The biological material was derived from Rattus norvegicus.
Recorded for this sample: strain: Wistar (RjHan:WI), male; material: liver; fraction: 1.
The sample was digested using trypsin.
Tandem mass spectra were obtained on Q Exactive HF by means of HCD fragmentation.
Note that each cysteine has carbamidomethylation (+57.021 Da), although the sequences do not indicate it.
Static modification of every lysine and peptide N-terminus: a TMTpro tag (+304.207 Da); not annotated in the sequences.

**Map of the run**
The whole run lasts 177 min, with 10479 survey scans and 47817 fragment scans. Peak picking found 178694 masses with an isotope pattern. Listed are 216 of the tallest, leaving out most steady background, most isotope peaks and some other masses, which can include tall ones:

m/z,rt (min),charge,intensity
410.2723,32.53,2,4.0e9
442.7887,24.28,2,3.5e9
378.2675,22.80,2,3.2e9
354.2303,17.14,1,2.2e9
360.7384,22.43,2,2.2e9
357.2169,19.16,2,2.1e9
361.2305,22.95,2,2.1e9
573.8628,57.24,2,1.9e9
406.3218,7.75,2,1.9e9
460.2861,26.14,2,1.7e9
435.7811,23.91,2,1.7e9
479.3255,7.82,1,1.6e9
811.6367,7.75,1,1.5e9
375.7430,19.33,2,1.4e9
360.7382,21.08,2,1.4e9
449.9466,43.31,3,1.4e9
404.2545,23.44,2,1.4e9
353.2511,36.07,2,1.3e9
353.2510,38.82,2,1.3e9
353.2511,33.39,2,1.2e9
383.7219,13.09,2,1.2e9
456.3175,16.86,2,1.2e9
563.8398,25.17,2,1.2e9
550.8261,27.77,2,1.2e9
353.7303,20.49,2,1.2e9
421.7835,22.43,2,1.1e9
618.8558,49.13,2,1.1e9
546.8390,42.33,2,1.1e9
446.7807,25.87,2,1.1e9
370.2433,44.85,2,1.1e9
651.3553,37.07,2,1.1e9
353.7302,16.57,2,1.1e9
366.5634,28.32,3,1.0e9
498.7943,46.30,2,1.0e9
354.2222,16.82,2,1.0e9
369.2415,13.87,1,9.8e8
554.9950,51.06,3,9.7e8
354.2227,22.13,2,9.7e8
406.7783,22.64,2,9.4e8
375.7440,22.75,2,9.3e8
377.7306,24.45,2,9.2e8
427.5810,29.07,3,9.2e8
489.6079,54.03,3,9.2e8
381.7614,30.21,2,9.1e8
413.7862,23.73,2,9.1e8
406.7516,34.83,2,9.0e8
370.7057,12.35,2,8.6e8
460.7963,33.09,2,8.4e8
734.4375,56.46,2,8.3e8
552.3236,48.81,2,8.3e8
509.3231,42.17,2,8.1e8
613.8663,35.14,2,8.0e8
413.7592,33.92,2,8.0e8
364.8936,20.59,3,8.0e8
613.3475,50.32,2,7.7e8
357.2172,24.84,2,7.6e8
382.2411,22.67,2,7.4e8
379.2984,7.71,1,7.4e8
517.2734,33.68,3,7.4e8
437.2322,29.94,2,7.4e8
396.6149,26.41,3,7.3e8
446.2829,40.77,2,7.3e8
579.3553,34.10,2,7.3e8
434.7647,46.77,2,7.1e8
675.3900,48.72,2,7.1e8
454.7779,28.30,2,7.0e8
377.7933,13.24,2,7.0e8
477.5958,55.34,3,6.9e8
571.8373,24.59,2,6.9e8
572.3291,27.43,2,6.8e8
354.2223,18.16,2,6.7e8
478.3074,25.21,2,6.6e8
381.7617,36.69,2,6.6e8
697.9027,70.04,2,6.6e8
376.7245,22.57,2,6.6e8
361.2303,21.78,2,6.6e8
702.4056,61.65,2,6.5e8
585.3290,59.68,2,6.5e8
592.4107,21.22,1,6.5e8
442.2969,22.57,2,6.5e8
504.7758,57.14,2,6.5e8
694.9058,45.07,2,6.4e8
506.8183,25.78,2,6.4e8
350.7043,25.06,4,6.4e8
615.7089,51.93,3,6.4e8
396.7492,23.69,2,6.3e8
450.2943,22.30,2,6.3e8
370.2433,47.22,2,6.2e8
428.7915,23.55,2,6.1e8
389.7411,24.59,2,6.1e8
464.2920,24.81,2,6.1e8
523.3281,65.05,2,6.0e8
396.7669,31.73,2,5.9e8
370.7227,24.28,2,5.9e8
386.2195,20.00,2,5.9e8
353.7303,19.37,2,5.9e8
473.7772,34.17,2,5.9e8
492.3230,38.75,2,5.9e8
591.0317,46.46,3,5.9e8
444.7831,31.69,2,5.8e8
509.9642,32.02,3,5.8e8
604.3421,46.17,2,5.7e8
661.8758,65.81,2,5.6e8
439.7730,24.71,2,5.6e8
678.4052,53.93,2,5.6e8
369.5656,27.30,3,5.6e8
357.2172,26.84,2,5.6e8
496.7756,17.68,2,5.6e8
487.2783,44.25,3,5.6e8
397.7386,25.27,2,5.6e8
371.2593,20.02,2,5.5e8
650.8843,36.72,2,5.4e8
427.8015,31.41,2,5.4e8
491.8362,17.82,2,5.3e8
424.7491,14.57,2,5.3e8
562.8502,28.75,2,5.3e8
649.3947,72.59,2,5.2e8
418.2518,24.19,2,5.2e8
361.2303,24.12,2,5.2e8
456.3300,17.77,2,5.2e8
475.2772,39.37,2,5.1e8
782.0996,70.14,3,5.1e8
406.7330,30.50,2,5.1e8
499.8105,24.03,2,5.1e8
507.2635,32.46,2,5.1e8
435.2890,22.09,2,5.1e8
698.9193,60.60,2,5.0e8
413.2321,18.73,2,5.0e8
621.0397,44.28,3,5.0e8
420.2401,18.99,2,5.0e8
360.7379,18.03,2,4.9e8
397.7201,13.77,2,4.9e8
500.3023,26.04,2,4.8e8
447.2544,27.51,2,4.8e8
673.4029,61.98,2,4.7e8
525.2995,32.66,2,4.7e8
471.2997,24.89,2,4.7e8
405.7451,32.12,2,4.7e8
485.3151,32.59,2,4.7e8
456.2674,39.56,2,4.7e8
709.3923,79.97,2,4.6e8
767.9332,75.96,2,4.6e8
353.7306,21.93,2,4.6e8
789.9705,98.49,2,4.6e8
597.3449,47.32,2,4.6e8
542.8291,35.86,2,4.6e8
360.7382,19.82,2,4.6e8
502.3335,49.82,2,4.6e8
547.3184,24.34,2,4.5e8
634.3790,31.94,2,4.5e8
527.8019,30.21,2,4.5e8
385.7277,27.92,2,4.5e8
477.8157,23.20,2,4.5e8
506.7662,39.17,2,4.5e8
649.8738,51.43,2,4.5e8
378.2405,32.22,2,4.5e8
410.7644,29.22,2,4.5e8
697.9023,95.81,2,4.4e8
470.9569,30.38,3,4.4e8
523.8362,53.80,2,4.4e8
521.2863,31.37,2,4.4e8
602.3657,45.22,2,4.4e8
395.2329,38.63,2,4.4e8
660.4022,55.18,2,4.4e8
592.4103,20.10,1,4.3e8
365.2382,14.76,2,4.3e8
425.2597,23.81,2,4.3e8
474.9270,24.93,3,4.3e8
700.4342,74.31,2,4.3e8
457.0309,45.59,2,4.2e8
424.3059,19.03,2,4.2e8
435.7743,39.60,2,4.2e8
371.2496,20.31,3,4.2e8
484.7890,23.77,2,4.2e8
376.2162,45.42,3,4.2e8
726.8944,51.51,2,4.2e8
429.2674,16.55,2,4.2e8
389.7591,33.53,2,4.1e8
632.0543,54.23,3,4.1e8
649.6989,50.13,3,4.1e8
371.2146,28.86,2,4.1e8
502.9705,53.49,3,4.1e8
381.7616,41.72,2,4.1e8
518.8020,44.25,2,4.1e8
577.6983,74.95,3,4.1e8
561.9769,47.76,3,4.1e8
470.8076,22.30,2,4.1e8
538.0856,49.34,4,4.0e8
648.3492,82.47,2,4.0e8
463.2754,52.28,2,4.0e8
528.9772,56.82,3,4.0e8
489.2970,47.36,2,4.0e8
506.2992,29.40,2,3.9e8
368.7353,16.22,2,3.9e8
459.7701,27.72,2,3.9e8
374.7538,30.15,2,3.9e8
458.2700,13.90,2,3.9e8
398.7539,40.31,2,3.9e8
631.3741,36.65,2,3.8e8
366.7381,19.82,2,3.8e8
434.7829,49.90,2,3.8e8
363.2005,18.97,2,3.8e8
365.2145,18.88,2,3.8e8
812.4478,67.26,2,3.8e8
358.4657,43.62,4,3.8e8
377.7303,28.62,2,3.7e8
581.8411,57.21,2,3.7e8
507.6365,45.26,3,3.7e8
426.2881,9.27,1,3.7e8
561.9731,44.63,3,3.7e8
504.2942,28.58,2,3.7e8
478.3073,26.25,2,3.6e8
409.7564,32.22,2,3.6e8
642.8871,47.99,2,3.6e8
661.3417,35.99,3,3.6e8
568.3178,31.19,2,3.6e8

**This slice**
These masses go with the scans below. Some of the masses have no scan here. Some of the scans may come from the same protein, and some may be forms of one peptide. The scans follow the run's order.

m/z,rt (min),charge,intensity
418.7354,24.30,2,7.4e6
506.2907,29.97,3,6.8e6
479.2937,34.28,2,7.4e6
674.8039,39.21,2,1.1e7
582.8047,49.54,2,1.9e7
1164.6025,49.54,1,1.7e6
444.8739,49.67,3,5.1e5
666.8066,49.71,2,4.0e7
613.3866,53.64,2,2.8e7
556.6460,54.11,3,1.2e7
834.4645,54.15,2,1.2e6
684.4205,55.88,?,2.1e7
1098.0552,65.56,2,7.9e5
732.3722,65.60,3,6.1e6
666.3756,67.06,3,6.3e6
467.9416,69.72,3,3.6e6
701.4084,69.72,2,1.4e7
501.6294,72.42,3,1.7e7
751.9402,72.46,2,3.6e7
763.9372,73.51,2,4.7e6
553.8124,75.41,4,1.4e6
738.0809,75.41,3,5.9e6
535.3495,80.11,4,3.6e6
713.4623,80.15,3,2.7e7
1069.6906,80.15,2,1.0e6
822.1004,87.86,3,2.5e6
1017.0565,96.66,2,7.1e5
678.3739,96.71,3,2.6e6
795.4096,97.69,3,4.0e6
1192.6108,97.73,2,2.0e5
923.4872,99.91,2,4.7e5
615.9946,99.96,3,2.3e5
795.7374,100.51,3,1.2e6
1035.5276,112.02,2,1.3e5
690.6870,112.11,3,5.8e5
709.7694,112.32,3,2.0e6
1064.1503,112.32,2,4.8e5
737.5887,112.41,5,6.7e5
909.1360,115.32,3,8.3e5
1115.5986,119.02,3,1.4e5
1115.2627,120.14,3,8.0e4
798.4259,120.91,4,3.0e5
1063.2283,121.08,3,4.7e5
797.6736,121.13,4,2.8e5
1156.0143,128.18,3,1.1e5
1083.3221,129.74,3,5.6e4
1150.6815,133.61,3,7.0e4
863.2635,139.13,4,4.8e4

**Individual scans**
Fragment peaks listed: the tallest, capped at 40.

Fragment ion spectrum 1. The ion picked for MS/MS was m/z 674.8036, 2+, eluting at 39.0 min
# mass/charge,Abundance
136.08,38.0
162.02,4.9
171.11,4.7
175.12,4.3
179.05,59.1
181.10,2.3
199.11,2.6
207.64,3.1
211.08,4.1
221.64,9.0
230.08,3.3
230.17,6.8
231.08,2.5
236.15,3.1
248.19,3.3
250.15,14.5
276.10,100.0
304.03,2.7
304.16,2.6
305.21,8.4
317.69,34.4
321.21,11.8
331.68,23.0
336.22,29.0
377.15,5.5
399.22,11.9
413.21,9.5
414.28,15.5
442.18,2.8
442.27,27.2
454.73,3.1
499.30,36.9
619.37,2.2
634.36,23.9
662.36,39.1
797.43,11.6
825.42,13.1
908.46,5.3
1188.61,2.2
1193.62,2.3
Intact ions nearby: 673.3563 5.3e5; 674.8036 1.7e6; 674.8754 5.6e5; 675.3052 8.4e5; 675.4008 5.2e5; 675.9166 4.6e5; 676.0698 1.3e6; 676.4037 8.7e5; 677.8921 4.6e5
Peptide: HGYYM(ox)TPC (prob. 0.99)
Fragment ions: 179.05 (y(1) +C) | 276.10 (y(2) +P) | 377.15 (y(3) +T) | 442.27 (b(1) +H) | 499.30 (b(2) +G) | 662.36 (b(3) +Y) | 825.42 (b(4) +Y) | 413.21 (b(4)(2+)) | 908.46 (b(5)-CH4SO) | 414.28 (a(1)) | 634.36 (a(3)) | 797.43 (a(4)) | 171.11 (int TP-CO) | 181.10 (int TP-H2O) | 199.11 (int TP) | 136.08 (imm Y) | 305.21 (cleaved tag)

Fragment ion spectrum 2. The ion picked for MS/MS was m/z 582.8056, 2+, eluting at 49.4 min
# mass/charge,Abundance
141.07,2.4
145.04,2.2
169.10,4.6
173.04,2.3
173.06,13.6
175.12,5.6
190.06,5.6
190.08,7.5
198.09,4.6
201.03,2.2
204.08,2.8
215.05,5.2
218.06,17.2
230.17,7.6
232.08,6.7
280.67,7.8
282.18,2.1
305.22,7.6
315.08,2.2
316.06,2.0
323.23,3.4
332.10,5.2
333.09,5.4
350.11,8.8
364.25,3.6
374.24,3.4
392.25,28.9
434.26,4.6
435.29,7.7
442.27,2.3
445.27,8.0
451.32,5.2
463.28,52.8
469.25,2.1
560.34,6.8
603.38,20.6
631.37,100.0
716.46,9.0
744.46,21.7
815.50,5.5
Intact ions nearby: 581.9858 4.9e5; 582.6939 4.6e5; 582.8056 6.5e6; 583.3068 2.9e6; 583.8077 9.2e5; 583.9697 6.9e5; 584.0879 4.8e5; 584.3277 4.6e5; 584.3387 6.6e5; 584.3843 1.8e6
Peptide: SAPALACGN (prob. 0.99)
Fragment ions: 190.08 (y(2) +GN) | 350.11 (y(3) +C) | 392.25 (b(1) +S) | 463.28 (b(2) +A) | 560.34 (b(3) +P) | 631.37 (b(4) +A) | 744.46 (b(5) +L) | 815.50 (b(6) +A) | 173.06 (y(2)-NH3) | 332.10 (y(3)-H2O) | 333.09 (y(3)-NH3) | 445.27 (b(2)-H2O) | 364.25 (a(1)) | 435.29 (a(2)) | 603.38 (a(4)) | 716.46 (a(5)) | 169.10 (int AP) | 190.06 (int CG-CO) | 204.08 (int AC-CO) | 218.06 (int CG) | 232.08 (int AC) | 282.18 (int PAL) | 305.22 (cleaved tag)

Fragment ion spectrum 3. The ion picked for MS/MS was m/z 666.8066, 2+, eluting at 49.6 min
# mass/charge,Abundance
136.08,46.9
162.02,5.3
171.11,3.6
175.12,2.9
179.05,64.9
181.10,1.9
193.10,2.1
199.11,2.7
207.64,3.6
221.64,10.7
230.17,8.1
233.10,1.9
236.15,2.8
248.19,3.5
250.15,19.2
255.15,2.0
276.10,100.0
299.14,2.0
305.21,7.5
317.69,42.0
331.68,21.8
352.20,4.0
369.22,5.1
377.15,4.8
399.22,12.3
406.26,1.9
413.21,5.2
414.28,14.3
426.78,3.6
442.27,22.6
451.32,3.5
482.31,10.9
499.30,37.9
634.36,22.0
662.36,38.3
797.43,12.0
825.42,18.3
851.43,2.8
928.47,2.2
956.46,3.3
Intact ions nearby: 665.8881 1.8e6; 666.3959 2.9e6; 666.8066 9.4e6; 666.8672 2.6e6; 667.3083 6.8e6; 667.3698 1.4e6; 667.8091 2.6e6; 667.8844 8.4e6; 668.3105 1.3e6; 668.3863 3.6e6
Against scan 1, the neutral mass is about 15.99 Da lighter. Shared peaks include that scan's b(1), b(2), b(3), b(4), b(4)(2+), y(1), y(2) and y(3).
Peptide: HGYYMTPC (prob. 0.99)
Fragment ions: 179.05 (y(1) +C) | 276.10 (y(2) +P) | 377.15 (y(3) +T) | 442.27 (b(1) +H) | 499.30 (b(2) +G) | 662.36 (b(3) +Y) | 825.42 (b(4) +Y) | 413.21 (b(4)(2+)) | 956.46 (b(5) +M) | 414.28 (a(1)) | 634.36 (a(3)) | 797.43 (a(4)) | 928.47 (a(5)) | 171.11 (int TP-CO) | 181.10 (int TP-H2O) | 199.11 (int TP) | 233.10 (int MT) | 136.08 (imm Y) | 305.21 (cleaved tag)

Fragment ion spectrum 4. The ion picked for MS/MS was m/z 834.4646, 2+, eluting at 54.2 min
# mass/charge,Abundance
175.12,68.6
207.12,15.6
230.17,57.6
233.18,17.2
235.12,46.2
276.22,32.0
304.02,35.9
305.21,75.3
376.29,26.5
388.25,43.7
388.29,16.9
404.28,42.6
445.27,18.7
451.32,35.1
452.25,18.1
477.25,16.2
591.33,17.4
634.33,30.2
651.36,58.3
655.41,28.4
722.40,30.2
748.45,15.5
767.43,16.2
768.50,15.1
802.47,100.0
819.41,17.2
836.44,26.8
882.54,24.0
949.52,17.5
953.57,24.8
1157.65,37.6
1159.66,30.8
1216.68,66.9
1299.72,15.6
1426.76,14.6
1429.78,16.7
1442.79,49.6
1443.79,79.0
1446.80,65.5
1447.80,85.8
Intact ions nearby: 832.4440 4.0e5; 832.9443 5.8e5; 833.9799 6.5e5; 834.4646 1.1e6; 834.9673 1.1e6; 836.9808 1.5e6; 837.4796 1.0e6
Peptide: M(ox)GPLINAPHLER (prob. 0.99)
Fragment ions: 175.12 (y(1) +R) | 651.36 (y(5)) | 722.40 (y(6) +A) | 836.44 (y(7) +N) | 949.52 (y(8) +I) | 1159.66 (y(10) +PL) | 1216.68 (y(11) +G) | 452.25 (b(1) +M(ox)) | 634.33 (y(5)-NH3) | 819.41 (y(7)-NH3) | 445.27 (b(2)-CH4SO) | 655.41 (b(4)-CH4SO) | 768.50 (b(5)-CH4SO) | 882.54 (b(6)-CH4SO) | 953.57 (b(7)-CH4SO) | 802.47 (parent-CH4SO(2+)) | 477.25 (int PHLE) | 305.21 (cleaved tag)

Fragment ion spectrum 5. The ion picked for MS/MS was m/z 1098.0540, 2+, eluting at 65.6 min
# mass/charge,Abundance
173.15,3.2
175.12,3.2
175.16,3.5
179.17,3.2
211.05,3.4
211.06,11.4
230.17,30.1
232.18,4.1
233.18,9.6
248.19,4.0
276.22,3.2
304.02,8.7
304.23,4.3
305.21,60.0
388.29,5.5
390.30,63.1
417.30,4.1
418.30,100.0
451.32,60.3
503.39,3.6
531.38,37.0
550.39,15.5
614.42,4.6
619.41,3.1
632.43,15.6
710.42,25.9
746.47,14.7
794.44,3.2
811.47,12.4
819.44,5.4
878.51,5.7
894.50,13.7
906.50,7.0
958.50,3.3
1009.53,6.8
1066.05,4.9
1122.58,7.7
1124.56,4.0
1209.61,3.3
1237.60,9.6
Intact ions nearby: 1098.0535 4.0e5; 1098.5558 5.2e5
Peptide: ILTNCTDDM(ox)TCVK (prob. 0.99)
Fragment ions: 451.32 (y(1) +K) | 550.39 (y(2) +V) | 710.42 (y(3) +C) | 811.47 (y(4) +T) | 958.50 (y(5) +M(ox)) | 418.30 (b(1) +I) | 531.38 (b(2) +L) | 632.43 (b(3) +T) | 746.47 (b(4) +N) | 906.50 (b(5) +C) | 1122.58 (b(7) +TD) | 1237.60 (b(8) +D) | 794.44 (y(4)-NH3) | 894.50 (y(5)-CH4SO) | 1009.53 (y(6)-CH4SO) | 1124.56 (y(7)-CH4SO) | 614.42 (b(3)-H2O) | 390.30 (a(1)) | 503.39 (a(2)) | 878.51 (a(5)) | 1209.61 (a(8)) | 1066.05 (parent-CH4SO(2+)) | 305.21 (cleaved tag)

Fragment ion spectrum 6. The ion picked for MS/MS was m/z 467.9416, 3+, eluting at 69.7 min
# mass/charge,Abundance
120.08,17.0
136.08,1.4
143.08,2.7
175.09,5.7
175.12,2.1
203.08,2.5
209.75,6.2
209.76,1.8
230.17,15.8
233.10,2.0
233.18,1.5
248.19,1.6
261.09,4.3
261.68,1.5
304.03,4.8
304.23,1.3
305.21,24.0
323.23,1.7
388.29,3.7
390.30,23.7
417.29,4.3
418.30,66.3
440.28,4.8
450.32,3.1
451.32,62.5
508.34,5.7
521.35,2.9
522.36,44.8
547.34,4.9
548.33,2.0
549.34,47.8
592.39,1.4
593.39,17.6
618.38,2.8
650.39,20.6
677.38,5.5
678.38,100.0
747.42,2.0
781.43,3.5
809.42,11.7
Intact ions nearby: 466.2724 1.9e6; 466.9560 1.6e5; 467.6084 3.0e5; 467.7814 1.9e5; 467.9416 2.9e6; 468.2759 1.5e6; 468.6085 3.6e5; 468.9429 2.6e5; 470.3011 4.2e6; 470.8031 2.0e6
Peptide: IMEMAAK (prob. 0.99)
Fragment ions: 451.32 (y(1) +K) | 522.36 (y(2) +A) | 261.68 (y(2)(2+)) | 593.39 (y(3) +A) | 418.30 (b(1) +I) | 549.34 (b(2) +M) | 678.38 (b(3) +E) | 809.42 (b(4) +M) | 390.30 (a(1)) | 521.35 (a(2)) | 650.39 (a(3)) | 781.43 (a(4)) | 143.08 (int AA) | 175.09 (int MA-CO) | 203.08 (int MA) | 233.10 (int ME-CO) | 261.09 (int ME) | 305.21 (cleaved tag)

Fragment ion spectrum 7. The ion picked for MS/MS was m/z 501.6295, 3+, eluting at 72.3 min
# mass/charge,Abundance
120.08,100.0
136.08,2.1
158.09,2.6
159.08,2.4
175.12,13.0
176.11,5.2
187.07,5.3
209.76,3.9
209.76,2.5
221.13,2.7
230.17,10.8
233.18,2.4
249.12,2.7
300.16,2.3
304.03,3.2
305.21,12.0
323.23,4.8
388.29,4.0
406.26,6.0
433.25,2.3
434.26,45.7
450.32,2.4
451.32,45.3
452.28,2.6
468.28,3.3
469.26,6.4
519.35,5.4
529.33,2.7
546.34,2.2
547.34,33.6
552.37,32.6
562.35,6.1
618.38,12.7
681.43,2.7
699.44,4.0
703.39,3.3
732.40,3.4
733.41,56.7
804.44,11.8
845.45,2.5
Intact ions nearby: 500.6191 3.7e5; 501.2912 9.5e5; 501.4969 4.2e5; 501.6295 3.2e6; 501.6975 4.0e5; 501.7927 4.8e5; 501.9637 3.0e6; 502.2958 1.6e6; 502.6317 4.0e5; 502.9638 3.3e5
Peptide: EIADAFTK (prob. 0.99)
Fragment ions: 451.32 (y(1) +K) | 552.37 (y(2) +T) | 699.44 (y(3) +F) | 434.26 (b(1) +E) | 547.34 (b(2) +I) | 618.38 (b(3) +A) | 733.41 (b(4) +D) | 804.44 (b(5) +A) | 681.43 (y(3)-H2O) | 529.33 (b(2)-H2O) | 406.26 (a(1)) | 519.35 (a(2)) | 159.08 (int AD-CO) | 187.07 (int AD) | 221.13 (int FT-CO) | 249.12 (int FT) | 300.16 (int IAD) | 120.08 (imm F) | 305.21 (cleaved tag)

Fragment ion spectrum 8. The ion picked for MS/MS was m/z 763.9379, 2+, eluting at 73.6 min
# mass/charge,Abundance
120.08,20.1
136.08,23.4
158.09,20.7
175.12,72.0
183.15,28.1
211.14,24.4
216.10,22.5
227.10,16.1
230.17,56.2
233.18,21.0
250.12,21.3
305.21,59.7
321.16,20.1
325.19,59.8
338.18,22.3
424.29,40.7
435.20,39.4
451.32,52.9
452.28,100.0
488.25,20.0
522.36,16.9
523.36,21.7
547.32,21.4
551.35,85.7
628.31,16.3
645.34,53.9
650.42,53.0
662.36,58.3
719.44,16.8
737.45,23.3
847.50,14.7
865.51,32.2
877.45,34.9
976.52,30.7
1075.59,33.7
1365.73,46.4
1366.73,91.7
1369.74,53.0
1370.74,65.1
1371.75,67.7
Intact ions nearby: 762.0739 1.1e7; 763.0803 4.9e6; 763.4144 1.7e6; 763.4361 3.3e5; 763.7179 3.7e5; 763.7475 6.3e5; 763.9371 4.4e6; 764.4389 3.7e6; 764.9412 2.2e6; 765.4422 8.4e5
Peptide: FVVSQPLNYR (prob. 0.99)
Fragment ions: 175.12 (y(1) +R) | 338.18 (y(2) +Y) | 662.36 (y(5) +PLN) | 877.45 (y(7) +SQ) | 976.52 (y(8) +V) | 1075.59 (y(9) +V) | 452.28 (b(1) +F) | 551.35 (b(2) +V) | 650.42 (b(3) +V) | 737.45 (b(4) +S) | 865.51 (b(5) +Q) | 158.09 (y(1)-NH3) | 321.16 (y(2)-NH3) | 435.20 (y(3)-NH3) | 645.34 (y(5)-NH3) | 719.44 (b(4)-H2O) | 847.50 (b(5)-H2O) | 424.29 (a(1)) | 523.36 (a(2)) | 183.15 (int PL-CO) | 211.14 (int PL) | 216.10 (int SQ) | 325.19 (int PLN) | 488.25 (int PLNY) | 120.08 (imm F) | 136.08 (imm Y) | 305.21 (cleaved tag)

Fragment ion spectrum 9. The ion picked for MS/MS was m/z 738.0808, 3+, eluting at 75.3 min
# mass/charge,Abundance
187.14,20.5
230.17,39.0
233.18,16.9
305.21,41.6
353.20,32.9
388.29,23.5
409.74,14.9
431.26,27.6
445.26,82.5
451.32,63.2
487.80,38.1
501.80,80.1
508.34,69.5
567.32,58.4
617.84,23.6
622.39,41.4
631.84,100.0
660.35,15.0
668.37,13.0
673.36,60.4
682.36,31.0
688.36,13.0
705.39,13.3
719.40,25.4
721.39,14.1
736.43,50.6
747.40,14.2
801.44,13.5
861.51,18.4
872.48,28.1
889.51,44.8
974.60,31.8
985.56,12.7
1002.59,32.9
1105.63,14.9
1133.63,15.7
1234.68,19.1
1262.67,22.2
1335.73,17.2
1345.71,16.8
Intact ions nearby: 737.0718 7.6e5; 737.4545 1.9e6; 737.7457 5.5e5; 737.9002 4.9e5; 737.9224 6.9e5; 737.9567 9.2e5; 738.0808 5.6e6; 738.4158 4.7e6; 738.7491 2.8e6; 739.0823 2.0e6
Peptide: RDEIAIMETINNGK (prob. 0.99)
Fragment ions: 451.32 (y(1) +K) | 508.34 (y(2) +G) | 622.39 (y(3) +N) | 736.43 (y(4) +N) | 705.39 (b(3) +RDE) | 353.20 (b(3)(2+)) | 409.74 (b(4)(2+) +I) | 889.51 (b(5) +A) | 445.26 (b(5)(2+)) | 1002.59 (b(6) +I) | 501.80 (b(6)(2+)) | 1133.63 (b(7) +M) | 567.32 (b(7)(2+)) | 1262.67 (b(8) +E) | 631.84 (b(8)(2+)) | 682.36 (b(9)(2+) +T) | 719.40 (y(4)-NH3) | 688.36 (b(3)-NH3) | 801.44 (b(4)-NH3) | 872.48 (b(5)-NH3) | 985.56 (b(6)-NH3) | 1345.71 (b(9)-H2O) | 673.36 (b(9)-H2O(2+)) | 861.51 (a(5)) | 974.60 (a(6)) | 1105.63 (a(7)) | 1234.68 (a(8)) | 305.21 (cleaved tag)

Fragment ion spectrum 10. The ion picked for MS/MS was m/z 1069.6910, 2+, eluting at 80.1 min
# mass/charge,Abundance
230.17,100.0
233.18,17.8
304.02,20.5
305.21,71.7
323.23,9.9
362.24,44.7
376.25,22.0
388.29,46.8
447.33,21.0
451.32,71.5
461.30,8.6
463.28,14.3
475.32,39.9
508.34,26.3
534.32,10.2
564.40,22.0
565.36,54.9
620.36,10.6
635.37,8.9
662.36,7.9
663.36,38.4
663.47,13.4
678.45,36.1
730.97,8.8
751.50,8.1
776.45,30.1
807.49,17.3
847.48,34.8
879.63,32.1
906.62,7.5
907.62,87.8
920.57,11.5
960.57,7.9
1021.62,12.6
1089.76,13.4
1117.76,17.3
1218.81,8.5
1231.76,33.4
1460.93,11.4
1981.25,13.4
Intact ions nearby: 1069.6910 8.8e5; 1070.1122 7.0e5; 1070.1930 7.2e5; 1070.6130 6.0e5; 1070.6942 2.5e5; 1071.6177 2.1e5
Peptide: GIKPITLELGGK (prob. 0.99)
Fragment ions: 451.32 (y(1) +K) | 508.34 (y(2) +G) | 565.36 (y(3) +G) | 678.45 (y(4) +L) | 807.49 (y(5) +E) | 920.57 (y(6) +L) | 1021.62 (y(7) +T) | 1231.76 (y(9) +PI) | 362.24 (b(1) +G) | 475.32 (b(2) +I) | 907.62 (b(3) +K) | 1117.76 (b(5) +PI) | 1218.81 (b(6) +T) | 1460.93 (b(8) +LE) | 730.97 (b(8)(2+)) | 447.33 (a(2)) | 879.63 (a(3)) | 1089.76 (a(5)) | 305.21 (cleaved tag)

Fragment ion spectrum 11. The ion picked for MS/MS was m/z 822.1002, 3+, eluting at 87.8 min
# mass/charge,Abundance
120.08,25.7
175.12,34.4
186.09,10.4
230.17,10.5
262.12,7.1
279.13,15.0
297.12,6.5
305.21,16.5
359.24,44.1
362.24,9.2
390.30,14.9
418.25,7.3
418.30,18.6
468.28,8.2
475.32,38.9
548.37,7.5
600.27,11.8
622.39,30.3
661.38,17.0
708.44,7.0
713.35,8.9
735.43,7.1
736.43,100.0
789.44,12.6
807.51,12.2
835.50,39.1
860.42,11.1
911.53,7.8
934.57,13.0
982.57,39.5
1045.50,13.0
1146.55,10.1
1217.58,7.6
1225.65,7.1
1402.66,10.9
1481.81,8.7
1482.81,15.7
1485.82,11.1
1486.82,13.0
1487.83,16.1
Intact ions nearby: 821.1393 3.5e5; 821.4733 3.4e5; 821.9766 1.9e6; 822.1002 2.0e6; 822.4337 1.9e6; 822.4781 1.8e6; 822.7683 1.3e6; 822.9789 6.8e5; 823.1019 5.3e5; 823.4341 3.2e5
Peptide: GLFNVVQGGAATGQFLCQHR (prob. 0.99)
Fragment ions: 175.12 (y(1) +R) | 600.27 (y(4) +CQH) | 713.35 (y(5) +L) | 860.42 (y(6) +F) | 1045.50 (y(8) +GQ) | 1146.55 (y(9) +T) | 1217.58 (y(10) +A) | 1402.66 (y(13) +GGA) | 362.24 (b(1) +G) | 475.32 (b(2) +L) | 622.39 (b(3) +F) | 736.43 (b(4) +N) | 835.50 (b(5) +V) | 934.57 (b(6) +V) | 708.44 (a(4)) | 807.51 (a(5)) | 186.09 (int QG) | 262.12 (int FN) | 120.08 (imm F) | 305.21 (cleaved tag)

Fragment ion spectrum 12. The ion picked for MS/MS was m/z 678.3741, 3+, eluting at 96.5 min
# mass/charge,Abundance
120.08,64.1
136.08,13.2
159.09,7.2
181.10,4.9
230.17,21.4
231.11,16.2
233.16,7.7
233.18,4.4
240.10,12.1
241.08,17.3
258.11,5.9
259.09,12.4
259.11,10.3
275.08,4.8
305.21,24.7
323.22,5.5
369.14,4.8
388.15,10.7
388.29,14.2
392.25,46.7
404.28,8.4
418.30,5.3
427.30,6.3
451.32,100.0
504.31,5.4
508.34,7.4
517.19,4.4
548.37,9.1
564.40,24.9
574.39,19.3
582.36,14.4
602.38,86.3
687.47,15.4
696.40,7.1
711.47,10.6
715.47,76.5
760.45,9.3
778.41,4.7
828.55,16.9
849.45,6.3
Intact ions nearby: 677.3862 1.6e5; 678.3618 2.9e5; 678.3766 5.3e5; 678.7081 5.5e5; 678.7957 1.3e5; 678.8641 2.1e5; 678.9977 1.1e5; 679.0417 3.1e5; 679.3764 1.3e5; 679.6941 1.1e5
Peptide: SPLIIFSDCNMK (prob. 0.99)
Fragment ions: 451.32 (y(1) +K) | 582.36 (y(2) +M) | 696.40 (y(3) +N) | 392.25 (b(1) +S) | 602.38 (b(3) +PL) | 715.47 (b(4) +I) | 828.55 (b(5) +I) | 574.39 (a(3)) | 687.47 (a(4)) | 275.08 (int CN) | 120.08 (imm F) | 305.21 (cleaved tag)

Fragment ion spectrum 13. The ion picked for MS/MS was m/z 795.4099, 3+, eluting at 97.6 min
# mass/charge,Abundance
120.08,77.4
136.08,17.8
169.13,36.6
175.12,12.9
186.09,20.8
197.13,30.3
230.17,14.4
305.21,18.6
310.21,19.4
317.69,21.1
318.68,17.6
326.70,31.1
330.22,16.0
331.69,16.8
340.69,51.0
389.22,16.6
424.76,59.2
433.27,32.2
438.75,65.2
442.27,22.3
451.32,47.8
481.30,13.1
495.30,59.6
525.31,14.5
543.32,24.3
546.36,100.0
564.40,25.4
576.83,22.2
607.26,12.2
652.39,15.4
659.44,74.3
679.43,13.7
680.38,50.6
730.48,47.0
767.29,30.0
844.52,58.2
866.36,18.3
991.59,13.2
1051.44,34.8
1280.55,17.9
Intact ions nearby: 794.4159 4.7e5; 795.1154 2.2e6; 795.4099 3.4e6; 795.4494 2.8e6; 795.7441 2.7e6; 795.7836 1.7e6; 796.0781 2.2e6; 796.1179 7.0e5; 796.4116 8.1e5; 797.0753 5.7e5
Peptide: GALLANFLTQGQVCCNGTR (prob. 0.99)
Fragment ions: 175.12 (y(1) +R) | 607.26 (y(5)) | 767.29 (y(6) +C) | 866.36 (y(7) +V) | 1051.44 (y(9) +GQ) | 1280.55 (y(11) +TQ) | 433.27 (b(2) +GA) | 546.36 (b(3) +L) | 659.44 (b(4) +L) | 730.48 (b(5) +A) | 844.52 (b(6) +N) | 991.59 (b(7) +F) | 186.09 (int AN) | 120.08 (imm F) | 305.21 (cleaved tag)

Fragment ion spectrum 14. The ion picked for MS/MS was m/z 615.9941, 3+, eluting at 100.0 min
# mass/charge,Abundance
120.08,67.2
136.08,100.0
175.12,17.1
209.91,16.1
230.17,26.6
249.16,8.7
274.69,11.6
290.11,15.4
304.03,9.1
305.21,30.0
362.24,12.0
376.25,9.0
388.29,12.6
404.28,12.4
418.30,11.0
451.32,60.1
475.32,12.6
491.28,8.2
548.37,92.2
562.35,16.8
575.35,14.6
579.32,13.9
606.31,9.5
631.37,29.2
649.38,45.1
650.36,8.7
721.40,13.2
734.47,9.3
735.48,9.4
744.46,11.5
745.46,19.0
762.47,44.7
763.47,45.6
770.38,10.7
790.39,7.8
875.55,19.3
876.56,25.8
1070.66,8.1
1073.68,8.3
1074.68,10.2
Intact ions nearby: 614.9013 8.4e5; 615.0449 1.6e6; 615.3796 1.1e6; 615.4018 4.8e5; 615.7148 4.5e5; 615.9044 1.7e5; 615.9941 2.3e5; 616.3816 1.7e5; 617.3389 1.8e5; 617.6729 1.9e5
Peptide: AN(deam)DTTFGLAAGVFTR (prob. 0.95)
Fragment ions: 175.12 (y(1) +R) | 579.32 (y(5)) | 650.36 (y(6) +A) | 721.40 (y(7) +A) | 376.25 (b(1) +A) | 491.28 (b(2) +N(deam)) | 606.31 (b(3) +D) | 790.39 (b(5)-H2O) | 120.08 (imm F) | 305.21 (cleaved tag)

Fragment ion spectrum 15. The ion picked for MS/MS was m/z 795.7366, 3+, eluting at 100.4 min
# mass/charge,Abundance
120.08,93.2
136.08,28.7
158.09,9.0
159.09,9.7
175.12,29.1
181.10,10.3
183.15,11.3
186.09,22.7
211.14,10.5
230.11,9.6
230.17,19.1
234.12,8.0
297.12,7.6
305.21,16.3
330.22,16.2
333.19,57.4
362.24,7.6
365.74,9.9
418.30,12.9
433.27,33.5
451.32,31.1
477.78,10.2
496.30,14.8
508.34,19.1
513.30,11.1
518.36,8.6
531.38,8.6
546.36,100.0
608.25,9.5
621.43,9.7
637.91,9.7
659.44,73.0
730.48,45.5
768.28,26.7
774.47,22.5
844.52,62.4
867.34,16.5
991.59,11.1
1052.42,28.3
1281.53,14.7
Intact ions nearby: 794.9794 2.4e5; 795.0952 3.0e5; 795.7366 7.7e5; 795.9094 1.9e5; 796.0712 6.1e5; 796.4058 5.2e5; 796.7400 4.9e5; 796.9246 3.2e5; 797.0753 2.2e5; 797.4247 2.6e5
Relative to scan 13, the neutral mass is about 0.98 Da heavier. Recurring here: that scan's b(2), b(3), b(4), b(5), b(6), b(7) and y(1). Moved by the same mass: that scan's y(5) to 608.25, y(6) to 768.28, y(7) to 867.34, y(9) to 1052.42, y(11) to 1281.53.
Peptide: GALLANFLTQGQVCCN(deam)GTR (prob. 0.99)
Fragment ions: 175.12 (y(1) +R) | 333.19 (y(3) +GT) | 608.25 (y(5) +CN(deam)) | 768.28 (y(6) +C) | 867.34 (y(7) +V) | 1052.42 (y(9) +GQ) | 1281.53 (y(11) +TQ) | 362.24 (b(1) +G) | 433.27 (b(2) +A) | 546.36 (b(3) +L) | 659.44 (b(4) +L) | 730.48 (b(5) +A) | 844.52 (b(6) +N) | 991.59 (b(7) +F) | 158.09 (y(1)-NH3) | 518.36 (a(3)) | 186.09 (int AN) | 230.11 (int TQ) | 120.08 (imm F) | 305.21 (cleaved tag)

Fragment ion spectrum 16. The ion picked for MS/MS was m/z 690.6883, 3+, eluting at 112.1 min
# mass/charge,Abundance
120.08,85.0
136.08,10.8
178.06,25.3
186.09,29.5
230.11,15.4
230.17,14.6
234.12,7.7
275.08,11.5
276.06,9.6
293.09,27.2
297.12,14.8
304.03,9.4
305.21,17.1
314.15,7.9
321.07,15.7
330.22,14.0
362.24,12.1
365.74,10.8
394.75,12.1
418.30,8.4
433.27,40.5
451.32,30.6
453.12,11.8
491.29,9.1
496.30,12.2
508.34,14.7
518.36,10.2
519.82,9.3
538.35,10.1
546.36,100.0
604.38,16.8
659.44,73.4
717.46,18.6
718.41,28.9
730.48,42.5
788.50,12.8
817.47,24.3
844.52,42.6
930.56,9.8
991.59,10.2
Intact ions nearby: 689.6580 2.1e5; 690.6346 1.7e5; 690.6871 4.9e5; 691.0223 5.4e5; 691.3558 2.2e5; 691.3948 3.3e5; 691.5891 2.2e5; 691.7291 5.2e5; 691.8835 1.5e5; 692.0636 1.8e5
Compared with scan 13, the neutral mass is about 314.16 Da lighter. Shared peaks include that scan's b(2), b(3), b(4), b(5), b(6) and b(7). Shifted by that mass: scan 13's y(5) to 293.09 (y(2) here), y(6) to 453.12 (y(3) here).
Peptide: GALLANFLTQGQVCCN (prob. 0.99)
Fragment ions: 293.09 (y(2) +CN) | 453.12 (y(3) +C) | 362.24 (b(1) +G) | 433.27 (b(2) +A) | 546.36 (b(3) +L) | 659.44 (b(4) +L) | 730.48 (b(5) +A) | 844.52 (b(6) +N) | 991.59 (b(7) +F) | 275.08 (y(2)-H2O) | 276.06 (y(2)-NH3) | 518.36 (a(3)) | 186.09 (int AN) | 230.11 (int TQ) | 314.15 (int QGQ) | 321.07 (int CC) | 120.08 (imm F) | 305.21 (cleaved tag)

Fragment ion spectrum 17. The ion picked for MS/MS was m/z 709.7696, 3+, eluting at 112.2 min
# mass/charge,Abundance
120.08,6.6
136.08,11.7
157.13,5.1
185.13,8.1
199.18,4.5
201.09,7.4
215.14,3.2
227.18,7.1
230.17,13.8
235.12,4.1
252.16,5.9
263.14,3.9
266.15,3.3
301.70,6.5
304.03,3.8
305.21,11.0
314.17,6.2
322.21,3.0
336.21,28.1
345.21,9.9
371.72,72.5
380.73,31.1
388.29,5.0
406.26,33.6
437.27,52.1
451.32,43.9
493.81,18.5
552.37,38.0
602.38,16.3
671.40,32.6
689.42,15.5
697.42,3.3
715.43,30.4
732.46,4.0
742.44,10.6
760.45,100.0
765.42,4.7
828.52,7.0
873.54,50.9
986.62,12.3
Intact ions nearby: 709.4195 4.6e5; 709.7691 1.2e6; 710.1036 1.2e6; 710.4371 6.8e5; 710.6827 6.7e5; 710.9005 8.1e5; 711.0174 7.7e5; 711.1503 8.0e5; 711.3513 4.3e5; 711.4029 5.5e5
Peptide: TPVSALLLAEIYTK (prob. 0.99)
Fragment ions: 451.32 (y(1) +K) | 552.37 (y(2) +T) | 715.43 (y(3) +Y) | 828.52 (y(4) +I) | 406.26 (b(1) +T) | 602.38 (b(3) +PV) | 689.42 (b(4) +S) | 760.45 (b(5) +A) | 873.54 (b(6) +L) | 986.62 (b(7) +L) | 697.42 (y(3)-H2O) | 671.40 (b(4)-H2O) | 742.44 (b(5)-H2O) | 732.46 (a(5)) | 157.13 (int AL-CO) | 185.13 (int AL) | 199.18 (int LL-CO) | 201.09 (int AE) | 227.18 (int LL) | 314.17 (int LAE) | 136.08 (imm Y) | 305.21 (cleaved tag)

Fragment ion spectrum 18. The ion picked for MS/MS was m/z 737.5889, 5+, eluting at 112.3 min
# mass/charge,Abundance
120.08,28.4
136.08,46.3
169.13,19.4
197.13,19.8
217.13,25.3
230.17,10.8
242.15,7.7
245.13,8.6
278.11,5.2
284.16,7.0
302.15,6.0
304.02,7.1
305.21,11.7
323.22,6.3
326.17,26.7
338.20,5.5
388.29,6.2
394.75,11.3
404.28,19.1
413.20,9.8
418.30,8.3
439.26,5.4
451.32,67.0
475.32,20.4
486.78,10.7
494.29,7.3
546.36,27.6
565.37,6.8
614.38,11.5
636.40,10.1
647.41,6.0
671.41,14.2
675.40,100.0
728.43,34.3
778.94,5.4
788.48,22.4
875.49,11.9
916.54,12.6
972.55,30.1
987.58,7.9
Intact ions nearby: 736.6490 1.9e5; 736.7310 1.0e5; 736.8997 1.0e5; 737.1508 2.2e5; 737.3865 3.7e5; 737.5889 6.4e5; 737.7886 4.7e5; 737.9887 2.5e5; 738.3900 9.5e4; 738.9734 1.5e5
Peptide: VAAELQAGTCYINNYNVSPVELPFGGYK as its M+1 isotope (prob. 0.90)
Fragment ions: 451.32 (y(1) +K) | 614.38 (y(2) +Y) | 671.41 (y(3) +G) | 728.43 (y(4) +G) | 875.49 (y(5) +F) | 972.55 (y(6) +P) | 486.78 (y(6)(2+)) | 404.28 (b(1) +V) | 475.32 (b(2) +A) | 546.36 (b(3) +A) | 675.40 (b(4) +E) | 788.48 (b(5) +L) | 916.54 (b(6) +Q) | 987.58 (b(7) +A) | 647.41 (a(4)) | 169.13 (int PV-CO) | 197.13 (int PV) | 217.13 (int PF-CO) | 242.15 (int LQ) | 245.13 (int PF) | 278.11 (int NY) | 284.16 (int VSP) | 302.15 (int PFG) | 326.17 (int PVE) | 413.20 (int SPVE) | 439.26 (int PVEL) | 120.08 (imm F) | 136.08 (imm Y) | 305.21 (cleaved tag)

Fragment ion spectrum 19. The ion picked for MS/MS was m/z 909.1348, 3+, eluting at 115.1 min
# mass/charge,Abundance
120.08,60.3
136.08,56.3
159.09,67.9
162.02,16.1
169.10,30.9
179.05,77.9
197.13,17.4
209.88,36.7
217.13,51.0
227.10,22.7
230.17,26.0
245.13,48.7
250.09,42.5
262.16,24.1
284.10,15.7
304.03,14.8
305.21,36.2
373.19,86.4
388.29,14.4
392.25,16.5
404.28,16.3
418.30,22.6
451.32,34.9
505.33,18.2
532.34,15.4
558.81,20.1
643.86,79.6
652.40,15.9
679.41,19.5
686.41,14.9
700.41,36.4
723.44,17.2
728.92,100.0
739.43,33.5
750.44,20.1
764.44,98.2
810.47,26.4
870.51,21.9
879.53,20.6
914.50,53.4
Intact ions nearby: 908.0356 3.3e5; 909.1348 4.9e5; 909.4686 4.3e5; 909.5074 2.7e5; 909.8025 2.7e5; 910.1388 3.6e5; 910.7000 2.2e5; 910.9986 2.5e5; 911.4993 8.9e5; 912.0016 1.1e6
Peptide: REPLGVCLGIGAWNYPFQIAC (prob. 0.90)
Fragment ions: 179.05 (y(1) +C) | 250.09 (y(2) +A) | 558.81 (b(7)(2+)) | 643.86 (b(9)(2+) +LG) | 700.41 (b(10)(2+) +I) | 728.92 (b(11)(2+) +G) | 764.44 (b(12)(2+) +A) | 914.50 (b(14)(2+) +WN) | 217.13 (int PF-CO) | 227.10 (int EP) | 245.13 (int PF) | 373.19 (int PFQ) | 120.08 (imm F) | 136.08 (imm Y) | 159.09 (imm W) | 305.21 (cleaved tag)

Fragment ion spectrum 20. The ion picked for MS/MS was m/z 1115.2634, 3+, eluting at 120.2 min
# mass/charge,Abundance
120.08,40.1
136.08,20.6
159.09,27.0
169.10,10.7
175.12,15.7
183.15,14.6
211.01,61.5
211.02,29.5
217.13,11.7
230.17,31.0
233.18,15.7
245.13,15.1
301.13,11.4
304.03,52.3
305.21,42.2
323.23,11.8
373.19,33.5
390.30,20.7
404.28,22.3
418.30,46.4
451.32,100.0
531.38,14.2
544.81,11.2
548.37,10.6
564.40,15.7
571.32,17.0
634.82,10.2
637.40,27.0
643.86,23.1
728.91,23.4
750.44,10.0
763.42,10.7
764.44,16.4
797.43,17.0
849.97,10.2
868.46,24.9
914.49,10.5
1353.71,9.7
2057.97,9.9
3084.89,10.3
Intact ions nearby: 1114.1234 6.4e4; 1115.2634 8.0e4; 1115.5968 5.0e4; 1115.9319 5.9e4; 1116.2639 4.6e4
Against scan 19, this peptide measures about 618.39 Da heavier. The peaks in common include that scan's b(9)(2+), b(11)(2+), b(12)(2+) and b(14)(2+). Moved by the same mass: scan 19's y(1) to 797.43 (y(3) here), y(2) to 868.46 (y(4) here).
Peptide: REPLGVCLGIGAWNYPFQIACWK (prob. 0.90)
Fragment ions: 451.32 (y(1) +K) | 637.40 (y(2) +W) | 797.43 (y(3) +C) | 868.46 (y(4) +A) | 643.86 (b(9)(2+)) | 728.91 (b(11)(2+) +IG) | 764.44 (b(12)(2+) +A) | 914.49 (b(14)(2+) +WN) | 373.19 (int VCL) | 120.08 (imm F) | 136.08 (imm Y) | 159.09 (imm W) | 305.21 (cleaved tag)

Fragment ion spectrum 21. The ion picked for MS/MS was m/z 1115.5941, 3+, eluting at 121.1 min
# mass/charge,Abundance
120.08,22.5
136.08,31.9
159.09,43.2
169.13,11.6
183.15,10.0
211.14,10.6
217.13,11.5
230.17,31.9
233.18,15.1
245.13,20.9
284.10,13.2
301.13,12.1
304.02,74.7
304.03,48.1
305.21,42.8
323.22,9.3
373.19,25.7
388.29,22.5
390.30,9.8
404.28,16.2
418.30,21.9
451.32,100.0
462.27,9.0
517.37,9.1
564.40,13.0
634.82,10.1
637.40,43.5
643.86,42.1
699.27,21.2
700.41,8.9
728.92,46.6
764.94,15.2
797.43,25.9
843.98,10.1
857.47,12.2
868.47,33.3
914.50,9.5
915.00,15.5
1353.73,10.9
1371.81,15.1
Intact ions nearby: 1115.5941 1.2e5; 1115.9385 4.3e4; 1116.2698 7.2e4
Peptide: REPLGVCLGIGAWNYPFQIACWK as its M+1 isotope (prob. 0.60); or REPLGVCLGIGAWN(deam)YPFQIACWK (prob. 0.30)
Fragment ions for the leading candidate: 451.32 (y(1) +K) | 637.40 (y(2) +W) | 797.43 (y(3) +C) | 868.47 (y(4) +A) | 1353.73 (y(8)) | 643.86 (b(9)(2+)) | 700.41 (b(10)(2+) +I) | 728.92 (b(11)(2+) +G) | 857.47 (b(13)(2+) +AW) | 914.50 (b(14)(2+) +N) | 183.15 (int PL-CO) | 211.14 (int PL) | 217.13 (int PF-CO) | 245.13 (int PF) | 301.13 (int WN) | 373.19 (int VCL) | 120.08 (imm F) | 136.08 (imm Y) | 159.09 (imm W) | 305.21 (cleaved tag) | 915.00 (b(14)(2+) M+1)

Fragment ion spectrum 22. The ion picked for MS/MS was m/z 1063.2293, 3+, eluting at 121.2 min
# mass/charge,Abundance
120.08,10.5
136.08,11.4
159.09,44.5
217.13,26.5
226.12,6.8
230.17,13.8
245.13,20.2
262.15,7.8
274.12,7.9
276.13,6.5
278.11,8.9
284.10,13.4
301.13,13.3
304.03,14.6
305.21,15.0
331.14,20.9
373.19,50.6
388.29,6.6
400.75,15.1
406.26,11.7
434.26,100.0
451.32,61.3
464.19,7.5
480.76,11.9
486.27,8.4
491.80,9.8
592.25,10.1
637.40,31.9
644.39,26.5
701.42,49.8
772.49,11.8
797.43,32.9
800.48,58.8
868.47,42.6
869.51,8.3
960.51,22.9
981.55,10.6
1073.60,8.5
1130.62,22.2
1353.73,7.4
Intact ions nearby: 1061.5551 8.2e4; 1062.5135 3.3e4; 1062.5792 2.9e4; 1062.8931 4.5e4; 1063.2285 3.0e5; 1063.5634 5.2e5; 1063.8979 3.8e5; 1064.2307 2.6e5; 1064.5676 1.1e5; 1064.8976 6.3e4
Against scan 20, the neutral mass is about 156.10 Da lighter. Shared peaks include scan 20's y(1), y(2), y(3) and y(4).
Peptide: EPLGVCLGIGAWNYPFQIACWK (prob. 0.99)
Fragment ions: 451.32 (y(1) +K) | 637.40 (y(2) +W) | 797.43 (y(3) +C) | 868.47 (y(4) +A) | 981.55 (y(5) +I) | 1353.73 (y(8) +PFQ) | 434.26 (b(1) +E) | 644.39 (b(3) +PL) | 701.42 (b(4) +G) | 800.48 (b(5) +V) | 960.51 (b(6) +C) | 1073.60 (b(7) +L) | 1130.62 (b(8) +G) | 406.26 (a(1)) | 772.49 (a(5)) | 217.13 (int PF-CO) | 245.13 (int PF) | 274.12 (int CL) | 276.13 (int FQ) | 278.11 (int NY) | 301.13 (int WN) | 331.14 (int CLG) | 373.19 (int PFQ) | 464.19 (int WNY) | 486.27 (int PFQI) | 120.08 (imm F) | 136.08 (imm Y) | 159.09 (imm W) | 305.21 (cleaved tag)

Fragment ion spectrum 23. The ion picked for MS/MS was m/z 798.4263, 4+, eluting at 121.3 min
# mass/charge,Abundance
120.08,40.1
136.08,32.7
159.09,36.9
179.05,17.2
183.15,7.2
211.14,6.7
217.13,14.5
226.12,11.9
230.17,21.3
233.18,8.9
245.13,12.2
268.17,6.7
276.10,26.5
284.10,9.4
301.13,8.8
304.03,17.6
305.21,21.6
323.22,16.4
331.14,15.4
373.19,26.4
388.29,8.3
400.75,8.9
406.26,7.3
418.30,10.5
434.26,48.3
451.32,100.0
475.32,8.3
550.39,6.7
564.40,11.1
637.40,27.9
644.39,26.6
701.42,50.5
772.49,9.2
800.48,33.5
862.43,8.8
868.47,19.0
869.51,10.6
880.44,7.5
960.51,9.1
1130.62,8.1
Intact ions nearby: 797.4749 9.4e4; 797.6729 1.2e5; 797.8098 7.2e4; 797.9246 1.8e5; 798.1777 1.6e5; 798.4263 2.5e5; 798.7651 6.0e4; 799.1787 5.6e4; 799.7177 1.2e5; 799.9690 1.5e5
Peptide: EPLGVCLGIGAWNYPFQIACWK as its M+3 isotope (prob. 0.90)
Fragment ions: 451.32 (y(1) +K) | 637.40 (y(2) +W) | 868.47 (y(4) +AC) | 434.26 (b(1) +E) | 644.39 (b(3) +PL) | 701.42 (b(4) +G) | 800.48 (b(5) +V) | 960.51 (b(6) +C) | 1130.62 (b(8) +LG) | 406.26 (a(1)) | 772.49 (a(5)) | 183.15 (int PL-CO) | 211.14 (int PL) | 217.13 (int PF-CO) | 245.13 (int PF) | 268.17 (int PLG) | 301.13 (int WN) | 331.14 (int CLG) | 373.19 (int PFQ) | 120.08 (imm F) | 136.08 (imm Y) | 159.09 (imm W) | 305.21 (cleaved tag)

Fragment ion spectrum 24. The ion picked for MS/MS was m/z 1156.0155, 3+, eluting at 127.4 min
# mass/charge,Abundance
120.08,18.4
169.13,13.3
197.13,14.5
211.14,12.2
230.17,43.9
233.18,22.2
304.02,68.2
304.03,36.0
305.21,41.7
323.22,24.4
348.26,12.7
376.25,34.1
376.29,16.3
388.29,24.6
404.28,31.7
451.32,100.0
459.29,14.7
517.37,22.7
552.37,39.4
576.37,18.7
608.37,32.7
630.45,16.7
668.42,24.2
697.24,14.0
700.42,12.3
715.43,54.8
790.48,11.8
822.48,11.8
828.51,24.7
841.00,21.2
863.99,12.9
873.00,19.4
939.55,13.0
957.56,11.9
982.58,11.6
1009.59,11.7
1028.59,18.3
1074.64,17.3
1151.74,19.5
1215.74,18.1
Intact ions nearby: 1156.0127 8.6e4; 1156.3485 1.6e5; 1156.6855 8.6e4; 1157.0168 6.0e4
Compared with scan 17, this peptide measures about 1338.74 Da heavier. The peaks in common include scan 17's y(1), y(2), y(3) and y(4).
Peptide: AM(ox)IFKPSPFTPVSALLLAEIYTK (prob. 0.99)
Fragment ions: 451.32 (y(1) +K) | 552.37 (y(2) +T) | 715.43 (y(3) +Y) | 828.51 (y(4) +I) | 957.56 (y(5) +E) | 1028.59 (y(6) +A) | 376.25 (b(1) +A) | 1215.74 (b(5)) | 608.37 (b(5)(2+)) | 700.42 (b(7)(2+) +PS) | 822.48 (b(9)(2+) +PF) | 873.00 (b(10)(2+) +T) | 939.55 (y(5)-H2O) | 459.29 (b(2)-CH4SO) | 1151.74 (b(5)-CH4SO) | 863.99 (b(10)-H2O(2+)) | 348.26 (a(1)) | 169.13 (int PV-CO) | 197.13 (int PV) | 120.08 (imm F) | 305.21 (cleaved tag)

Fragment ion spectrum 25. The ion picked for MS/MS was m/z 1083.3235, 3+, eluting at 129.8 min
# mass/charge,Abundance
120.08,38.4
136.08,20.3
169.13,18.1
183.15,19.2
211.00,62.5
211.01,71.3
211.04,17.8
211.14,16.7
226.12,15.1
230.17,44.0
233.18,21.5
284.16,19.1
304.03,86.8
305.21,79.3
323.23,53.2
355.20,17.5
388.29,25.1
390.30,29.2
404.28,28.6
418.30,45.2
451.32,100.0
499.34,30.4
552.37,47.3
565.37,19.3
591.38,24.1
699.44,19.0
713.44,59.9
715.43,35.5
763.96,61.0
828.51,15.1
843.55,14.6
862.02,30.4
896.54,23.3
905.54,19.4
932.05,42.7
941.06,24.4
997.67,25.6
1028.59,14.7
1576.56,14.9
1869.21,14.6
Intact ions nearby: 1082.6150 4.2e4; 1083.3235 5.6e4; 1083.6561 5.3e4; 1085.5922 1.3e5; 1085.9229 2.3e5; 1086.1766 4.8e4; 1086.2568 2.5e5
Compared with scan 17, the neutral mass is about 1120.66 Da heavier. Recurring here: scan 17's y(1), y(2), y(3) and y(4).
Peptide: IFKPSPFTPVSALLLAEIYTK (prob. 0.99)
Fragment ions: 451.32 (y(1) +K) | 552.37 (y(2) +T) | 715.43 (y(3) +Y) | 828.51 (y(4) +I) | 1028.59 (y(6) +AE) | 418.30 (b(1) +I) | 565.37 (b(2) +F) | 997.67 (b(3) +K) | 499.34 (b(3)(2+)) | 591.38 (b(5)(2+) +PS) | 713.44 (b(7)(2+) +PF) | 763.96 (b(8)(2+) +T) | 862.02 (b(10)(2+) +PV) | 905.54 (b(11)(2+) +S) | 941.06 (b(12)(2+) +A) | 896.54 (b(11)-H2O(2+)) | 932.05 (b(12)-H2O(2+)) | 390.30 (a(1)) | 284.16 (int PVS) | 355.20 (int PVSA) | 120.08 (imm F) | 136.08 (imm Y) | 305.21 (cleaved tag)

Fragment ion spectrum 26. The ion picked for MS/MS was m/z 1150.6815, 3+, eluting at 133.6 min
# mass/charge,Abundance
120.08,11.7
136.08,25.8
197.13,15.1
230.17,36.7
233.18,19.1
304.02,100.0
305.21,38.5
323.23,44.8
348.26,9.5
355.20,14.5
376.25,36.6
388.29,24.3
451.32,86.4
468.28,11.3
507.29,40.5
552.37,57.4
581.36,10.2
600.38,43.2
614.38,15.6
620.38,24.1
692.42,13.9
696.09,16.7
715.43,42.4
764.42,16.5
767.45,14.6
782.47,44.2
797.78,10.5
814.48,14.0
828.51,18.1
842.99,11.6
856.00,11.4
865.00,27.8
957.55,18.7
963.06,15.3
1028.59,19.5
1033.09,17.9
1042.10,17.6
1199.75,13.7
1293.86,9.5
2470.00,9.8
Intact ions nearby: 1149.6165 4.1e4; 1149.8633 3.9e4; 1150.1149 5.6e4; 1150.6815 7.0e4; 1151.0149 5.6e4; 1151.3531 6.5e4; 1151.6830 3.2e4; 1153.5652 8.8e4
Against scan 24, the neutral mass is about 16.00 Da lighter. The peaks in common include that scan's b(1), y(1), y(2), y(3), y(4), y(5) and y(6). Moved by the same mass, divided by the ion's charge: that scan's b(5) to 1199.75, b(5)(2+) to 600.38, b(7)(2+) to 692.42, b(9)(2+) to 814.48, b(10)(2+) to 865.00.
Peptide: AMIFKPSPFTPVSALLLAEIYTK (prob. 0.99)
Fragment ions: 451.32 (y(1) +K) | 552.37 (y(2) +T) | 715.43 (y(3) +Y) | 828.51 (y(4) +I) | 957.55 (y(5) +E) | 1028.59 (y(6) +A) | 376.25 (b(1) +A) | 507.29 (b(2) +M) | 620.38 (b(3) +I) | 767.45 (b(4) +F) | 1199.75 (b(5) +K) | 600.38 (b(5)(2+)) | 692.42 (b(7)(2+) +PS) | 814.48 (b(9)(2+) +PF) | 865.00 (b(10)(2+) +T) | 963.06 (b(12)(2+) +PV) | 1042.10 (b(14)(2+) +SA) | 856.00 (b(10)-H2O(2+)) | 1033.09 (b(14)-H2O(2+)) | 348.26 (a(1)) | 197.13 (int PV) | 355.20 (int PVSA) | 468.28 (int PVSAL) | 581.36 (int PVSALL) | 120.08 (imm F) | 136.08 (imm Y) | 305.21 (cleaved tag)

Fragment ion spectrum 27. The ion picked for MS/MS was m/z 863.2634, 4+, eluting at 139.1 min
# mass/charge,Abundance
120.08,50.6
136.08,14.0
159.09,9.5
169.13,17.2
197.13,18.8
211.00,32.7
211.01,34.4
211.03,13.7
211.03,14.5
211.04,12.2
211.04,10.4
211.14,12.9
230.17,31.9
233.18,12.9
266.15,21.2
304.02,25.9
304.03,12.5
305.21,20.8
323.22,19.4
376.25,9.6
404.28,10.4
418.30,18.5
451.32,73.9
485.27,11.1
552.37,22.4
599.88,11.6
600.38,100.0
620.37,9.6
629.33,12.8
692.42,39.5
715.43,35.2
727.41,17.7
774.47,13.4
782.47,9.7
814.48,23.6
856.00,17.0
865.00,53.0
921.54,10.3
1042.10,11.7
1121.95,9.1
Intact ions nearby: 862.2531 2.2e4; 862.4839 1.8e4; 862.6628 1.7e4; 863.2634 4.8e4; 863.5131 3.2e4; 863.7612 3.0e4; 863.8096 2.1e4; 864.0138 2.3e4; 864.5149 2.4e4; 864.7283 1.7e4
The same neutral mass as scan 26, in a different charge state, but 6 min later. The peaks in common include that scan's b(5)(2+), b(7)(2+), b(9)(2+), b(10)(2+), b(14)(2+), y(1), y(2) and y(3).
Peptide: AMIFKPSPFTPVSALLLAEIYTK (prob. 0.90)
Fragment ions: 451.32 (y(1) +K) | 552.37 (y(2) +T) | 715.43 (y(3) +Y) | 376.25 (b(1) +A) | 620.37 (b(3) +MI) | 600.38 (b(5)(2+) +FK) | 692.42 (b(7)(2+) +PS) | 814.48 (b(9)(2+) +PF) | 865.00 (b(10)(2+) +T) | 1042.10 (b(14)(2+)) | 856.00 (b(10)-H2O(2+)) | 169.13 (int PV-CO) | 197.13 (int PV) | 629.33 (int PFTPVS) | 120.08 (imm F) | 136.08 (imm Y) | 305.21 (cleaved tag)

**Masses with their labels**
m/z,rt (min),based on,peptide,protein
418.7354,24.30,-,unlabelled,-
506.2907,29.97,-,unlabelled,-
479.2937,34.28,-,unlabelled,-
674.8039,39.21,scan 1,HGYYM(ox)TPC,Aldh9a1
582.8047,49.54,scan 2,SAPALACGN,Aldh9a1
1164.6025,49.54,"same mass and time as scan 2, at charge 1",SAPALACGN,Aldh9a1
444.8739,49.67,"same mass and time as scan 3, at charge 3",HGYYMTPC,Aldh9a1
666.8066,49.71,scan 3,HGYYMTPC,Aldh9a1
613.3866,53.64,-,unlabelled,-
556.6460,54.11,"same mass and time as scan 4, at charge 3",M(ox)GPLINAPHLER,Aldh9a1
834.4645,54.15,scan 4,M(ox)GPLINAPHLER,Aldh9a1
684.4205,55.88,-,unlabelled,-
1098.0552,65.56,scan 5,ILTNCTDDM(ox)TCVK,Aldh9a1
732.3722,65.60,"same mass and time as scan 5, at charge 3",ILTNCTDDM(ox)TCVK,Aldh9a1
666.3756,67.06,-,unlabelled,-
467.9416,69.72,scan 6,IMEMAAK,Aldh9a1
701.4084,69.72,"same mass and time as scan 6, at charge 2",IMEMAAK,Aldh9a1
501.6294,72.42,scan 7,EIADAFTK,Aldh9a1
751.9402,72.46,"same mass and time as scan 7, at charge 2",EIADAFTK,Aldh9a1
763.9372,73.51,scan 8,FVVSQPLNYR,Aldh9a1
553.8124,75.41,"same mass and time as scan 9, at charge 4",RDEIAIMETINNGK,Aldh9a1
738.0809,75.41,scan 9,RDEIAIMETINNGK,Aldh9a1
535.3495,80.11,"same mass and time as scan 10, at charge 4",GIKPITLELGGK,Aldh9a1
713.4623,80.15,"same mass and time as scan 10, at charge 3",GIKPITLELGGK,Aldh9a1
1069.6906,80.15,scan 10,GIKPITLELGGK,Aldh9a1
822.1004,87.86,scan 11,GLFNVVQGGAATGQFLCQHR,Aldh9a1
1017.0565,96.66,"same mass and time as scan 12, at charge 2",SPLIIFSDCNMK,Aldh9a1
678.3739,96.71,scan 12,SPLIIFSDCNMK,Aldh9a1
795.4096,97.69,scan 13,GALLANFLTQGQVCCNGTR,Aldh9a1
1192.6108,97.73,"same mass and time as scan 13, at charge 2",GALLANFLTQGQVCCNGTR,Aldh9a1
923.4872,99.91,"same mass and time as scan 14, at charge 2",AN(deam)DTTFGLAAGVFTR,Aldh9a1
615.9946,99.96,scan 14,AN(deam)DTTFGLAAGVFTR,Aldh9a1
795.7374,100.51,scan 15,GALLANFLTQGQVCCN(deam)GTR,Aldh9a1
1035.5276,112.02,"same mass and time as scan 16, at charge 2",GALLANFLTQGQVCCN,Aldh9a1
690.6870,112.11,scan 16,GALLANFLTQGQVCCN,Aldh9a1
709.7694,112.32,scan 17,TPVSALLLAEIYTK,Aldh9a1
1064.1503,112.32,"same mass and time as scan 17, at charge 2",TPVSALLLAEIYTK,Aldh9a1
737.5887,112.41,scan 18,VAAELQAGTCYINNYNVSPVELPFGGYK as its M+1 isotope,Aldh9a1
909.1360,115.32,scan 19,REPLGVCLGIGAWNYPFQIAC,Aldh9a1
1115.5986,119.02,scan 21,REPLGVCLGIGAWNYPFQIACWK as its M+1 isotope (uncertain),Aldh9a1
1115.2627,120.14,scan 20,REPLGVCLGIGAWNYPFQIACWK,Aldh9a1
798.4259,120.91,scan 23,EPLGVCLGIGAWNYPFQIACWK as its M+3 isotope,Aldh9a1
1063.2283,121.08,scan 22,EPLGVCLGIGAWNYPFQIACWK,Aldh9a1
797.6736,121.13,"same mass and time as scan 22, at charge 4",EPLGVCLGIGAWNYPFQIACWK,Aldh9a1
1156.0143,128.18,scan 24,AM(ox)IFKPSPFTPVSALLLAEIYTK,Aldh9a1
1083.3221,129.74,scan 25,IFKPSPFTPVSALLLAEIYTK,Aldh9a1
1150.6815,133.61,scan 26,AMIFKPSPFTPVSALLLAEIYTK,Aldh9a1
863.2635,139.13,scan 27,AMIFKPSPFTPVSALLLAEIYTK,Aldh9a1

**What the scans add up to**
- Scans 1, 2, 3, 4, 5, 6, 7, 8, 9, 10, 11, 12, 13, 14, 15, 16, 17, 18, 19, 20, 21, 22, 23, 24, 25, 26 and 27: 21 peptides of 4-trimethylaminobutyraldehyde dehydrogenase (Aldh9a1, Q9JLJ3). These scans cover residues 6-15, 88-101, 144-198, 204-223, 240-270, 275-293, 299-306, 327-338, 369-389, 412-426 and 434-461 of its 494 residues.